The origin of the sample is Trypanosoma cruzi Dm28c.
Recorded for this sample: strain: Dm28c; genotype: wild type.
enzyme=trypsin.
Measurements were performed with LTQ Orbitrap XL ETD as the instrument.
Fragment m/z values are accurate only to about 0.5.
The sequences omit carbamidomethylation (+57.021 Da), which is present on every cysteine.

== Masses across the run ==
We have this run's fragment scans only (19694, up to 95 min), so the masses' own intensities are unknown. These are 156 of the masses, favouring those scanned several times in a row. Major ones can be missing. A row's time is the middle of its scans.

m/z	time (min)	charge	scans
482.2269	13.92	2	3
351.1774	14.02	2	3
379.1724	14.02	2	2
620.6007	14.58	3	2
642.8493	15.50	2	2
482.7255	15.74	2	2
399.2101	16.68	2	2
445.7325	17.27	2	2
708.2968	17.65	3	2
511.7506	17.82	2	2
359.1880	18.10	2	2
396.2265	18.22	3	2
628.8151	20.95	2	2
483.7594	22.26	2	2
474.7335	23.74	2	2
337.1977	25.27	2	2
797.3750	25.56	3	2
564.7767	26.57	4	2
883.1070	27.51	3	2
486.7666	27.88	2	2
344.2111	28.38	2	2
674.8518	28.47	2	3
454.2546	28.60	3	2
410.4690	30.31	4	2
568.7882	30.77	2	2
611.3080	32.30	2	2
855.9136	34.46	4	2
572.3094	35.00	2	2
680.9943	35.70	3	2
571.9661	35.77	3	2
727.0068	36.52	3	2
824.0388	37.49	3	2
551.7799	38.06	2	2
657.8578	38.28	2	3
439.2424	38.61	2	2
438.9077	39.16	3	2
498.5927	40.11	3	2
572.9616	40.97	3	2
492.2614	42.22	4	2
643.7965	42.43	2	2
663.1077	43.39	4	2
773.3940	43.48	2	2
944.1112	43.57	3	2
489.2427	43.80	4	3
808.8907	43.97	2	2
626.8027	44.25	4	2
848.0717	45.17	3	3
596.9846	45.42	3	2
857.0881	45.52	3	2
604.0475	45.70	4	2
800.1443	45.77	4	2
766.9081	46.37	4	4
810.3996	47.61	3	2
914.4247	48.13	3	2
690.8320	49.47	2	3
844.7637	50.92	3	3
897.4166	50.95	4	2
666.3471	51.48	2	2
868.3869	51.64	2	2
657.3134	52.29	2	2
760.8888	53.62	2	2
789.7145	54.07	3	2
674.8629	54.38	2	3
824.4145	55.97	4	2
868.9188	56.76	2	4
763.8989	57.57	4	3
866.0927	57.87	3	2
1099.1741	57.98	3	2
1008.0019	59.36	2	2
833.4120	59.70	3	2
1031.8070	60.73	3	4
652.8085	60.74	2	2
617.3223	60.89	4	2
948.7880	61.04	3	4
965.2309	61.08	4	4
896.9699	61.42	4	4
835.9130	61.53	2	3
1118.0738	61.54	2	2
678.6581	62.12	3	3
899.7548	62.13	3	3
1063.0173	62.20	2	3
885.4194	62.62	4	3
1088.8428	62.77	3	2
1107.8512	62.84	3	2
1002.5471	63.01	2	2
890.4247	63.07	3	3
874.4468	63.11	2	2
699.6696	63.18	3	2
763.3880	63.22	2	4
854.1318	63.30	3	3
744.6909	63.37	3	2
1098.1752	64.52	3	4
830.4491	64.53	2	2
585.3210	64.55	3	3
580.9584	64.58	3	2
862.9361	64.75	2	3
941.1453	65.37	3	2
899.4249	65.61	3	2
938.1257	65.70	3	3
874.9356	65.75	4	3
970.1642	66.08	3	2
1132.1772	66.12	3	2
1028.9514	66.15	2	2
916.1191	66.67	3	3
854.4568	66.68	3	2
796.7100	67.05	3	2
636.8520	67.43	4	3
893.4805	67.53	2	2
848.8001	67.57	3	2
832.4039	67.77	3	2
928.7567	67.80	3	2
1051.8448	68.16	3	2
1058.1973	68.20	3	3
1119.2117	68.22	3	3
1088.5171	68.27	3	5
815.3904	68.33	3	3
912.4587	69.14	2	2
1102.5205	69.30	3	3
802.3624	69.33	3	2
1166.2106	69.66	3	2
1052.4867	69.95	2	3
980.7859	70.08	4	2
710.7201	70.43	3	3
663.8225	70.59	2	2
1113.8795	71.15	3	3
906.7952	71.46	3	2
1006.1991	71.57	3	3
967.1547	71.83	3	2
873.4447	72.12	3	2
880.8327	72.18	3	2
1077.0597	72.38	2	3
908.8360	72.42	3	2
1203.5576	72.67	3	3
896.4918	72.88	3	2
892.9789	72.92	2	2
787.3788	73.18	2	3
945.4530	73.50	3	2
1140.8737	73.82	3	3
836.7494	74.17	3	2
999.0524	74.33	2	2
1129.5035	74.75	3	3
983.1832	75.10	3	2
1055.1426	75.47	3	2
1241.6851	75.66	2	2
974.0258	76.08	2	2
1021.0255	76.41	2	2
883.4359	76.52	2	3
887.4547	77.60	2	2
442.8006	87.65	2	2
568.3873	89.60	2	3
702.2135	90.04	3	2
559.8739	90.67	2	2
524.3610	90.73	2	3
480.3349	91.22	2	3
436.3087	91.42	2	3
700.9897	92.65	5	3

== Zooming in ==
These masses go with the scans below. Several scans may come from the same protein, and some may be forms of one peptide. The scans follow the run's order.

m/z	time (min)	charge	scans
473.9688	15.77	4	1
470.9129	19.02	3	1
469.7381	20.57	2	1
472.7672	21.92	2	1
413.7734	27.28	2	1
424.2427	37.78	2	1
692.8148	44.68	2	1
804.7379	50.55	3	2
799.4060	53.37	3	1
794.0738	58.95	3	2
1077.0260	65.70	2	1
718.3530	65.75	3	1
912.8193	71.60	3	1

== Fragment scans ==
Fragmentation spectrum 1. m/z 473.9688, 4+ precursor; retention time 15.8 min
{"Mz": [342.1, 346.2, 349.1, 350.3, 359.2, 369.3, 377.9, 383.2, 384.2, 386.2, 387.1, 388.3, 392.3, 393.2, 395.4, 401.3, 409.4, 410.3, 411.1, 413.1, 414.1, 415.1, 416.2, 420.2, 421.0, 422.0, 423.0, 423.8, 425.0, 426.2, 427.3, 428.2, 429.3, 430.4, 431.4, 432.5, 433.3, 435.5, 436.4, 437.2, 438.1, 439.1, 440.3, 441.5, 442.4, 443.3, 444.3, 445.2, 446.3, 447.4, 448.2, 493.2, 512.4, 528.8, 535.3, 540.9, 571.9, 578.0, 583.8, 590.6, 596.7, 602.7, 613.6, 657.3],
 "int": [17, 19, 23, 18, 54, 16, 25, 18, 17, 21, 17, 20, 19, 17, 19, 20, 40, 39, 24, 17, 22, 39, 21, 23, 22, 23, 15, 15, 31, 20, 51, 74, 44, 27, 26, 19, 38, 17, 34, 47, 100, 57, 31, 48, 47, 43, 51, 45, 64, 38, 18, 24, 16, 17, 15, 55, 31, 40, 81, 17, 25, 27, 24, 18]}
Fragment ions: 349.1 y3, 436.4 y4, 493.2 y5, 657.3 b13++
Proposed peptide: SGQSSRGERHGSSSGSSSR (prob. 0.65)
Protein: Hornerin (HRNR, Q86YZ3, Homo sapiens), a common contaminant, if the peptide is right

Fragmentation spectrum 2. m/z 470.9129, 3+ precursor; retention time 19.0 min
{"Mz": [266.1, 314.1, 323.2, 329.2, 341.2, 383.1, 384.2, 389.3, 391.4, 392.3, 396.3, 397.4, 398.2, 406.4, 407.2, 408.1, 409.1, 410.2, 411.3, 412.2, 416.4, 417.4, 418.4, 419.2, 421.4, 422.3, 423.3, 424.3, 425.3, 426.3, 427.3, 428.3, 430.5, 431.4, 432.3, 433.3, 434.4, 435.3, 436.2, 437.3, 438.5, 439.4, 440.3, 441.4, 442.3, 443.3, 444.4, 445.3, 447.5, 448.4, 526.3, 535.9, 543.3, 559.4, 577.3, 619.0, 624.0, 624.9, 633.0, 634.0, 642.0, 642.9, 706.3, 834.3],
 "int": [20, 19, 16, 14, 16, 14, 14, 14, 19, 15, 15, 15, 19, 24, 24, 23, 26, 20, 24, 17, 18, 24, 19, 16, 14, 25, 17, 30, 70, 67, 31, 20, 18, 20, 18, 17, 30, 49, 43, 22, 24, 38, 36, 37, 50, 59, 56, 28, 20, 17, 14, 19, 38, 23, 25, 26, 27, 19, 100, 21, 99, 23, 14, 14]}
Fragment ions: 341.2 y3, 577.3 y5, 642.0 y12++, 543.3 b6, 706.3 b7, 834.3 b8, 535.9 b10++, 633.0 b12++
Proposed peptide: KGNGSVYQVHGHK (prob. 0.95)
Protein: Putative 60S ribosomal protein L8 (C4B63_3g1107, A0A2V2W5B2)

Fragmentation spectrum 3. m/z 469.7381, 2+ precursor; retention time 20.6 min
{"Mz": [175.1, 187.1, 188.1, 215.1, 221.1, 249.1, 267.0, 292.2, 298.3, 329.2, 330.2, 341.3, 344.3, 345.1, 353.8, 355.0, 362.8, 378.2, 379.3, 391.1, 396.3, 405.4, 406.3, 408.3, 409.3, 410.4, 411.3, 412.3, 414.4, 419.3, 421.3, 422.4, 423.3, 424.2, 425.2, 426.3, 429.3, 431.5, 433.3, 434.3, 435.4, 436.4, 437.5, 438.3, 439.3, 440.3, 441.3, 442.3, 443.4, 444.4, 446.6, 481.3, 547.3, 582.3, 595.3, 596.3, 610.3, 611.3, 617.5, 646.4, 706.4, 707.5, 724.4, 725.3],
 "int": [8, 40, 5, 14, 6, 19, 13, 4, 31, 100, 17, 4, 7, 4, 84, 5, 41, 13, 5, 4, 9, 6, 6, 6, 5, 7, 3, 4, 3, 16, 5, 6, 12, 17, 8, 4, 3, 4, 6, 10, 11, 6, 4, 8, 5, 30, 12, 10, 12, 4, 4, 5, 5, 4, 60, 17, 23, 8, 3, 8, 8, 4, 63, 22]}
Fragment ions: 175.1 y1, 329.2 y3, 595.3 y5, 298.3 y5++, 724.4 y6, 362.8 y6++, 419.3 y7++, 215.1 b2, 481.3 b4, 610.3 b5, 187.1 a2, 582.3 a5, 596.3 y5 isotope, 611.3 b5 isotope, 725.3 y6 isotope
Proposed peptide: TIEHEPGR (prob. 0.99)
Protein: Putative 60S ribosomal protein L8 (C4B63_3g1107, A0A2V2W5B2)

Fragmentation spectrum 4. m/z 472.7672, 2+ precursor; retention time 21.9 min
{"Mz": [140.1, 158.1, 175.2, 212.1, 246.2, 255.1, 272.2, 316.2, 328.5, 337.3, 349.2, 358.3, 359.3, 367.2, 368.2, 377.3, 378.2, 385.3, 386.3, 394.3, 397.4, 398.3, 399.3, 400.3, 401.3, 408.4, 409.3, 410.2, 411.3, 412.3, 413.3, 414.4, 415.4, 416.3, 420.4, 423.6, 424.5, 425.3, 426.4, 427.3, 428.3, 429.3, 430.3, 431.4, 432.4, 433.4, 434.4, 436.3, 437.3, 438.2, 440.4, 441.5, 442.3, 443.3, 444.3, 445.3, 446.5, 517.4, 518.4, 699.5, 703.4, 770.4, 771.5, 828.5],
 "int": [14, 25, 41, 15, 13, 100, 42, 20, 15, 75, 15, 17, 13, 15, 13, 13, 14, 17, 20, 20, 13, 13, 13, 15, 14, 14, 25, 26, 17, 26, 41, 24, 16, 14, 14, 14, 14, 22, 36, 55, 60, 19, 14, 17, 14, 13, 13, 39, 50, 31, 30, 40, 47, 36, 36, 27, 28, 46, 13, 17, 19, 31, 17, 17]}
Fragment ions: 175.2 y1, 246.2 y2, 359.3 y3, 517.4 y5, 337.3 y6++, 272.2 b3, 428.3 b4, 699.5 b7, 770.4 b8, 158.1 y1-NH3, 828.5 y8-NH3, 410.2 b4-H2O, 429.3 b4 isotope, 518.4 y5 isotope
Proposed peptide: VGDRGTIAR (prob. 0.95)
Protein: Putative 60S ribosomal protein L8 (C4B63_3g1107, A0A2V2W5B2)

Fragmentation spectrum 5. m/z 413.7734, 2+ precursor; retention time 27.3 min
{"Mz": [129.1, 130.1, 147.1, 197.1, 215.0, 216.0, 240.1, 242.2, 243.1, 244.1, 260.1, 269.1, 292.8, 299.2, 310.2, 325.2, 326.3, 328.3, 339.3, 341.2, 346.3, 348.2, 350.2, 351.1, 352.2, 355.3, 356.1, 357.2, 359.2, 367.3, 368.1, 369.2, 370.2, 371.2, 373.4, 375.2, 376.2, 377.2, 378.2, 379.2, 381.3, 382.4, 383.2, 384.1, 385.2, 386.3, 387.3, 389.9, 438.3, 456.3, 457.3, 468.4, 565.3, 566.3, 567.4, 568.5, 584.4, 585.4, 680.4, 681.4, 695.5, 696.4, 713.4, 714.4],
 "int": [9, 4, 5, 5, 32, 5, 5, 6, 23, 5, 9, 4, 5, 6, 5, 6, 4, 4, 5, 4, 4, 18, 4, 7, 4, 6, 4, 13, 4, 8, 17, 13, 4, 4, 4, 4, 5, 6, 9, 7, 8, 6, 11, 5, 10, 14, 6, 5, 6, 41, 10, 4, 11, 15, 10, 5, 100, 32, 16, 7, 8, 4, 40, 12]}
Fragment ions: 147.1 y1, 260.1 y2, 359.2 y3, 456.3 y4, 584.4 y5, 713.4 y6, 357.2 y6++, 243.1 b2, 371.2 b3, 680.4 b6, 129.1 y1-H2O, 242.2 y2-H2O, 341.2 y3-H2O, 566.3 y5-H2O, 695.5 y6-H2O, 348.2 y6-H2O++, 215.0 a2, 457.3 y4 isotope, 585.4 y5 isotope, 681.4 b6 isotope, 714.4 y6 isotope
Proposed peptide: IEKPVLK (prob. 0.90)
Protein: Putative 60S ribosomal protein L8 (C4B63_3g1107, A0A2V2W5B2)

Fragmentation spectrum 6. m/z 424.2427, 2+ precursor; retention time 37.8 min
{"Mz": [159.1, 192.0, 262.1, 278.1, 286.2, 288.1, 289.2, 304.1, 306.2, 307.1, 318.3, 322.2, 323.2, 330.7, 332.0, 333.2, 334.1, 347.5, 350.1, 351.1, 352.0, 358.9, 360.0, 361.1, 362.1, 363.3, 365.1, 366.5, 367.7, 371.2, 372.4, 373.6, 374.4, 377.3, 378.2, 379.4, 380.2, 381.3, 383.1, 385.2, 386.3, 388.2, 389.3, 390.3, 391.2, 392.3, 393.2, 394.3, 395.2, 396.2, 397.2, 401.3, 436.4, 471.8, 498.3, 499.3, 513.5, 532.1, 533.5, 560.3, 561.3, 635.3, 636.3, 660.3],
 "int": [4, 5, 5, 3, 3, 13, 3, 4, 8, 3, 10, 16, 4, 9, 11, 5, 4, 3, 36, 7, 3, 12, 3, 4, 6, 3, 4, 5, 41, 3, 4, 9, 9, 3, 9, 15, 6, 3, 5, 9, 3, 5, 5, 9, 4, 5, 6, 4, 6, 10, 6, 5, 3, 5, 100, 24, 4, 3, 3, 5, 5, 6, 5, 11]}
Fragment ions: 288.1 y2, 401.3 y3, 498.3 y4, 635.3 y5, 318.3 y5++, 350.1 b3, 560.3 b5, 358.9 b6++, 332.0 b3-H2O, 322.2 a3, 351.1 b3 isotope, 499.3 y4 isotope
Proposed peptide: (pyro)-QTHPIRI (prob. 0.75)
Protein: Putative ribonuclease mar1 (C4B63_21g280, A0A2V2VMX9), if the peptide is right

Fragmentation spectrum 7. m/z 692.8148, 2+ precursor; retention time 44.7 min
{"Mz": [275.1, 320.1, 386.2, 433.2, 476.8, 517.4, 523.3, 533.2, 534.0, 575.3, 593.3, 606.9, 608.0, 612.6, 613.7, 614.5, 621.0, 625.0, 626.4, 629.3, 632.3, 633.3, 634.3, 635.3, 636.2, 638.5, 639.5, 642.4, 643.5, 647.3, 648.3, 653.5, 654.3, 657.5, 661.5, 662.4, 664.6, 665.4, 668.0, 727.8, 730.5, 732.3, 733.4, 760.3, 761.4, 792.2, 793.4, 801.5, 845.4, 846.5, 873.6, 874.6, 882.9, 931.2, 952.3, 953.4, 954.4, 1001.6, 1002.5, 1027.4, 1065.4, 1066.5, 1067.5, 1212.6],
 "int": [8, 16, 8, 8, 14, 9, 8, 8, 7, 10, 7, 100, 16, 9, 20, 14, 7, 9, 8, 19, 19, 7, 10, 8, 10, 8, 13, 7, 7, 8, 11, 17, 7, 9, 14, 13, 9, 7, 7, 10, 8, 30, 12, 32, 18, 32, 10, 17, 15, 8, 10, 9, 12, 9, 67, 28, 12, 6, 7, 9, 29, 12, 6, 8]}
Fragment ions: 517.4 y4, 632.3 y5, 792.2 y6, 952.3 y7, 476.8 y7++, 1065.4 y8, 533.2 y8++, 1212.6 y9, 606.9 y9++, 642.4 y10++, 320.1 b3, 433.2 b4, 593.3 b5, 386.2 y3-H2O, 633.3 y5 isotope, 793.4 y6 isotope, 953.4 y7 isotope, 1066.5 y8 isotope
Proposed peptide: TAFLCCDIQEK (prob. 0.99)
Protein: Putative ribonuclease mar1 (C4B63_21g280, A0A2V2VMX9)

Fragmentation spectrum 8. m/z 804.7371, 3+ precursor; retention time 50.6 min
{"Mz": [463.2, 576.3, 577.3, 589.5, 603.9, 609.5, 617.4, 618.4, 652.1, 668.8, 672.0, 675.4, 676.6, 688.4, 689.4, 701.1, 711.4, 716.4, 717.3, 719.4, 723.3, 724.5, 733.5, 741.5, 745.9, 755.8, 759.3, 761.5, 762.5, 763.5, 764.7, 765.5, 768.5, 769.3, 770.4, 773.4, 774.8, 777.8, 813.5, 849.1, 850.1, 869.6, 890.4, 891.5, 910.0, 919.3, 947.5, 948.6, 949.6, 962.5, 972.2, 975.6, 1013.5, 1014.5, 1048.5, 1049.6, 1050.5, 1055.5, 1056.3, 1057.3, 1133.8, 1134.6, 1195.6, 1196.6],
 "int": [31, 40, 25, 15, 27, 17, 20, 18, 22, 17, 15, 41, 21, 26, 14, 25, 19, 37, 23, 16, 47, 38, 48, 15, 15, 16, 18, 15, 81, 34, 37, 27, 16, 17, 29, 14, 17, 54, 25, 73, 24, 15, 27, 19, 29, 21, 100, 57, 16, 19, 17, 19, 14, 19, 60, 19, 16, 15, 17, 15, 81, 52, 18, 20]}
Fragment ions: 463.2 y4, 576.3 y5, 675.4 y6, 762.5 y7, 890.4 y8, 947.5 y9, 1048.5 y10, 1195.6 y11, 672.0 y12++, 764.7 y14++, 813.5 y15++, 849.1 y16++, 972.2 y18++, 716.4 b6, 1013.5 b9, 609.5 b11++, 733.5 b13++, 869.6 b16++, 975.6 b18++, 1055.5 b19++, 1133.8 b21++, 770.4 b7-NH3, 910.0 b17-H2O++, 688.4 a6, 676.6 y6 isotope, 717.3 b6 isotope, 763.5 y7 isotope, 891.5 y8 isotope, 948.6 y9 isotope, 1049.6 y10 isotope
Proposed peptide: VKELM(ox)VAPEGM(ox)FTGQSVLCGVK (prob. 0.99)
Protein: Putative 60S ribosomal protein L8 (C4B63_3g1107, A0A2V2W5B2)

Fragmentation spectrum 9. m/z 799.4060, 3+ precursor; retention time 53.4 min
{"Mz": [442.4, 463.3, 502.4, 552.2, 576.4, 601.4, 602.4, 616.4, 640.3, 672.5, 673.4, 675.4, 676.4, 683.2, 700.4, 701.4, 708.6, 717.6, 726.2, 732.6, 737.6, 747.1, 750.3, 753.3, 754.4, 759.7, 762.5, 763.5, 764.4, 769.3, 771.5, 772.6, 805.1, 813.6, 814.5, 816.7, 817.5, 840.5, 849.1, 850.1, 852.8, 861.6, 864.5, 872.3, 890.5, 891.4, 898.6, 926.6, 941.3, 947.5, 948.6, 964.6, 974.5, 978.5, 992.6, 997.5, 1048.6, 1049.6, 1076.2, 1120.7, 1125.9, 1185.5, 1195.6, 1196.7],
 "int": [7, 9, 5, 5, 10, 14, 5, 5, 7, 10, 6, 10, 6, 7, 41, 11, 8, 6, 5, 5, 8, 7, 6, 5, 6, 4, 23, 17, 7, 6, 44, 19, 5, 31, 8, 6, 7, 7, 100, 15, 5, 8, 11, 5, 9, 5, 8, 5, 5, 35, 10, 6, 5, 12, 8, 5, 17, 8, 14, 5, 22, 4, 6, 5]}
Relative to scan 8, this peptide measures about 15.99 Da lighter. Recurring here: scan 8's y6, y7, y8, y9, y10, y11, y15++ and y16++. Moved by the same mass, divided by the ion's charge: scan 8's b9 to 997.5, b16++ to 861.6, b21++ to 1125.9.
Fragment ions: 463.3 y4, 576.4 y5, 675.4 y6, 762.5 y7, 890.5 y8, 947.5 y9, 1048.6 y10, 1195.6 y11, 813.6 y15++, 849.1 y16++, 898.6 y17++, 601.4 b5, 771.5 b7, 997.5 b9, 861.6 b16++, 1125.9 b21++, 700.4 b6 or y13++, 1076.2 b20++ or y20-H2O++, 602.4 b5 isotope, 772.6 b7 isotope, 891.4 y8 isotope, 948.6 y9 isotope, 1049.6 y10 isotope, 1196.7 y11 isotope
Proposed peptide: VKELMVAPEGM(ox)FTGQSVLCGVK (prob. 0.99)
Protein: Putative 60S ribosomal protein L8 (C4B63_3g1107, A0A2V2W5B2)

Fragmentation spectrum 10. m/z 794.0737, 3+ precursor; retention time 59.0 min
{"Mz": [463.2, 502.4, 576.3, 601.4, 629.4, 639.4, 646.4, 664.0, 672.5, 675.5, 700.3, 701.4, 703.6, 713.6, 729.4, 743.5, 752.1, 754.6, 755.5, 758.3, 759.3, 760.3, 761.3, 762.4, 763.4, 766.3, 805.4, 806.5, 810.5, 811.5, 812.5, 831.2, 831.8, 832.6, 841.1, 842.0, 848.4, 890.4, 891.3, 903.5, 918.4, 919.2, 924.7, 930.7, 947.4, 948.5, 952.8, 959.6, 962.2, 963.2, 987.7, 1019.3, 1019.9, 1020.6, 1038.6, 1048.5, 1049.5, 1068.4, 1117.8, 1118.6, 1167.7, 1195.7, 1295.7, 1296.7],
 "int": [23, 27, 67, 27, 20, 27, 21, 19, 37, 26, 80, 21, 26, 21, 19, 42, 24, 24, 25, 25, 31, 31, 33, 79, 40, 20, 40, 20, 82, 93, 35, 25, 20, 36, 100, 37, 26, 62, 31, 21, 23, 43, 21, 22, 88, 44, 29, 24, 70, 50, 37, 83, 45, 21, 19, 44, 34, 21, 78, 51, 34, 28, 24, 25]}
Relative to scan 9, this peptide measures about 16.00 Da lighter. The peaks in common include scan 9's b5, y4, y5, y7, y8, y9 and y10. Shifted by that mass, divided by the ion's charge: that scan's b21++ to 1117.8, y15++ to 805.4, y16++ to 841.1.
Fragment ions: 463.2 y4, 576.3 y5, 762.4 y7, 890.4 y8, 947.4 y9, 1048.5 y10, 664.0 y12++, 805.4 y15++, 841.1 y16++, 761.3 y21+++, 601.4 b5, 700.3 b6, 959.6 b18++, 1117.8 b21++, 831.8 y16-H2O++, 701.4 b6 isotope, 763.4 y7 isotope, 891.3 y8 isotope, 948.5 y9 isotope, 1049.5 y10 isotope
Proposed peptide: VKELMVAPEGMFTGQSVLCGVK (prob. 0.99)
Protein: Putative 60S ribosomal protein L8 (C4B63_3g1107, A0A2V2W5B2)

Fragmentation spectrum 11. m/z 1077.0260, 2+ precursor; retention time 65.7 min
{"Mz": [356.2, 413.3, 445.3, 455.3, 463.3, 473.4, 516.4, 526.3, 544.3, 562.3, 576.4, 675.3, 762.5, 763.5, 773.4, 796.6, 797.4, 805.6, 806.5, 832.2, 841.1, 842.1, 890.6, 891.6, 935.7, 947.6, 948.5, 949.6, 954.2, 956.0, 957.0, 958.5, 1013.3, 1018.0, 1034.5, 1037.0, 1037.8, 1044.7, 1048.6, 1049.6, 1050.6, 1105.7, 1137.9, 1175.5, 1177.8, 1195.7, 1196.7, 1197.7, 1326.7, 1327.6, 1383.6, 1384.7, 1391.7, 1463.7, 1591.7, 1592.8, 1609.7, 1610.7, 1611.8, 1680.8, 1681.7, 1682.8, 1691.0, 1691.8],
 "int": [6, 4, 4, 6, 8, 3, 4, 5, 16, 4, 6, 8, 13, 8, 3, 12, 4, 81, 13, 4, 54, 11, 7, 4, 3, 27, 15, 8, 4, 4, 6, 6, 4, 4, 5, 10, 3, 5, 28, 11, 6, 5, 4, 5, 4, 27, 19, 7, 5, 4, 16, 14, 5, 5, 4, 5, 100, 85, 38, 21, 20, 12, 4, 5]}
Against scan 10, this peptide measures about 227.16 Da lighter. The peaks in common include that scan's y4, y5, y7, y9, y10, y15++ and y16++. Moved by the same mass: that scan's b6 to 473.4 (b4 here).
Fragment ions: 463.3 y4, 576.4 y5, 675.3 y6, 762.5 y7, 947.6 y9, 1048.6 y10, 1195.7 y11, 1326.7 y12, 1383.6 y13, 1609.7 y15, 805.6 y15++, 1680.8 y16, 841.1 y16++, 956.0 y18++, 473.4 b4, 544.3 b5, 958.5 b9, 1105.7 b10, 1391.7 b13, 1177.8 y11-H2O, 1591.7 y15-H2O, 1592.8 y15-NH3, 796.6 y15-H2O++, 356.2 b3-H2O, 455.3 b4-H2O, 526.3 b5-H2O, 516.4 a5, 763.5 y7 isotope, 948.5 y9 isotope, 1049.6 y10 isotope, 1196.7 y11 isotope, 1327.6 y12 isotope, 1384.7 y13 isotope, 1610.7 y15 isotope, 1681.7 y16 isotope
Proposed peptide: ELMVAPEGMFTGQSVLCGVK (prob. 0.99)
Protein: Putative 60S ribosomal protein L8 (C4B63_3g1107, A0A2V2W5B2)

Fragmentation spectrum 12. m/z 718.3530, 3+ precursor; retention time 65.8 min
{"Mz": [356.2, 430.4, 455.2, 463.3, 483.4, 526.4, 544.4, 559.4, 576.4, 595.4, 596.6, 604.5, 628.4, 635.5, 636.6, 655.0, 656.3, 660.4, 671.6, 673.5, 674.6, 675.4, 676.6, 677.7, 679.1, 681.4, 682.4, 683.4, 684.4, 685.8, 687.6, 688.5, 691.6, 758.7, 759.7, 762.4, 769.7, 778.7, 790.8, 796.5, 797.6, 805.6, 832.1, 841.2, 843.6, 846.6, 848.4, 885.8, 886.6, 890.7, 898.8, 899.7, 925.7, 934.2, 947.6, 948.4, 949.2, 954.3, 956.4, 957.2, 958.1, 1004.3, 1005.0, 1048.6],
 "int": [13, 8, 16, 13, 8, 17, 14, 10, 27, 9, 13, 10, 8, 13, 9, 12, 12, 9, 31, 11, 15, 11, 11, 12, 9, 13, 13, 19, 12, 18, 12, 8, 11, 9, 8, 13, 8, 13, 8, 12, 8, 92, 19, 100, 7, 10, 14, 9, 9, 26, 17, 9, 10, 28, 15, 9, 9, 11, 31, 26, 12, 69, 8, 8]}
The same neutral mass as scan 11, in a different charge state and at about the same time. The peaks in common include that scan's y4, y5, y7, y9, y10, y15++, y16++ and y18++.
Fragment ions: 463.3 y4, 576.4 y5, 762.4 y7, 947.6 y9, 1048.6 y10, 805.6 y15++, 841.2 y16++, 956.4 y18++, 544.4 b5, 1004.3 b19++, 356.2 b3-H2O, 526.4 b5-H2O, 890.7 y17++ or y8, 948.4 y9 isotope
Proposed peptide: ELMVAPEGMFTGQSVLCGVK (prob. 0.99)
Protein: Putative 60S ribosomal protein L8 (C4B63_3g1107, A0A2V2W5B2)

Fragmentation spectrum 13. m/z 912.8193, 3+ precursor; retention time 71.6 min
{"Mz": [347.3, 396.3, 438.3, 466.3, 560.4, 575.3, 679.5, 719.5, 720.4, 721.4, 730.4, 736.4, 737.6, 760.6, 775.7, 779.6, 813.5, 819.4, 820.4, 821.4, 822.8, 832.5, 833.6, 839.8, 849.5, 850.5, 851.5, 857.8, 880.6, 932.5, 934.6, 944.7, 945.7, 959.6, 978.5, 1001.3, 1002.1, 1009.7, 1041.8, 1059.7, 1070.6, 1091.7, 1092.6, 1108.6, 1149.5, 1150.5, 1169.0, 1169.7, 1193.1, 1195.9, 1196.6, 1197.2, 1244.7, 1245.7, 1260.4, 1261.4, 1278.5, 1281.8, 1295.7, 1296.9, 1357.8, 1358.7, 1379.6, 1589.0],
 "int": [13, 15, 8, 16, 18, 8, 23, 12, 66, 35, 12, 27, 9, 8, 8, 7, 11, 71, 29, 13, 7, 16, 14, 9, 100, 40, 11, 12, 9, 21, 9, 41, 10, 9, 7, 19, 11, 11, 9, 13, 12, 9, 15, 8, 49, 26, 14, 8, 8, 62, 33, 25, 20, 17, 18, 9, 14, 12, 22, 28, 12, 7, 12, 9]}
Fragment ions: 347.3 y3, 560.4 y5, 720.4 y6, 819.4 y7, 932.5 y8, 1092.6 y9, 1149.5 y10, 575.3 y10++, 1278.5 y11, 1379.6 y12, 839.8 y15++, 944.7 y17++, 1001.3 y18++, 1193.1 y22++, 466.3 b5, 736.4 b8, 849.5 b9, 1059.7 b11, 1244.7 b13, 1357.8 b14, 679.5 b14++, 822.8 b17++, 959.6 b19++, 1195.9 b23++, 1260.4 b24++, 1295.7 b25++, 832.5 b9-NH3, 438.3 a5, 721.4 y6 isotope, 737.6 b8 isotope, 820.4 y7 isotope, 850.5 b9 isotope, 1150.5 y10 isotope, 1245.7 b13 isotope, 1358.7 b14 isotope
Proposed peptide: APLAIGNVLPLGQITEGCIVCNVEAK (prob. 0.99)
Protein: Putative 60S ribosomal protein L8 (C4B63_3g1107, A0A2V2W5B2)

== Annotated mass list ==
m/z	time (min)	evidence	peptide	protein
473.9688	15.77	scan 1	SGQSSRGERHGSSSGSSSR (uncertain)	HRNR of Homo sapiens, a contaminant, if the peptide is right
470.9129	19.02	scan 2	KGNGSVYQVHGHK	Putative 60S ribosomal protein L8 (A0A2V2W5B2)
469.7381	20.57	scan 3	TIEHEPGR	Putative 60S ribosomal protein L8 (A0A2V2W5B2)
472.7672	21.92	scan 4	VGDRGTIAR	Putative 60S ribosomal protein L8 (A0A2V2W5B2)
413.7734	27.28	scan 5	IEKPVLK	Putative 60S ribosomal protein L8 (A0A2V2W5B2)
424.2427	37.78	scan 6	(pyro)-QTHPIRI (uncertain)	Putative ribonuclease mar1 (A0A2V2VMX9), if the peptide is right
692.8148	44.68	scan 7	TAFLCCDIQEK	Putative ribonuclease mar1 (A0A2V2VMX9)
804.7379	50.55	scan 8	VKELM(ox)VAPEGM(ox)FTGQSVLCGVK	Putative 60S ribosomal protein L8 (A0A2V2W5B2)
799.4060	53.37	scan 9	VKELMVAPEGM(ox)FTGQSVLCGVK	Putative 60S ribosomal protein L8 (A0A2V2W5B2)
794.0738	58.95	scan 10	VKELMVAPEGMFTGQSVLCGVK	Putative 60S ribosomal protein L8 (A0A2V2W5B2)
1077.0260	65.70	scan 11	ELMVAPEGMFTGQSVLCGVK	Putative 60S ribosomal protein L8 (A0A2V2W5B2)
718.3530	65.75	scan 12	ELMVAPEGMFTGQSVLCGVK	Putative 60S ribosomal protein L8 (A0A2V2W5B2)
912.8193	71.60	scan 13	APLAIGNVLPLGQITEGCIVCNVEAK	Putative 60S ribosomal protein L8 (A0A2V2W5B2)

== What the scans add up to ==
- Scans 2, 3, 4, 5, 8, 9, 10, 11, 12 and 13: 7 peptides of Putative 60S ribosomal protein L8 (C4B63_3g1107, A0A2V2W5B2). These scans cover residues 10-22, 47-54, 72-128 and 175-181 of its 260 residues.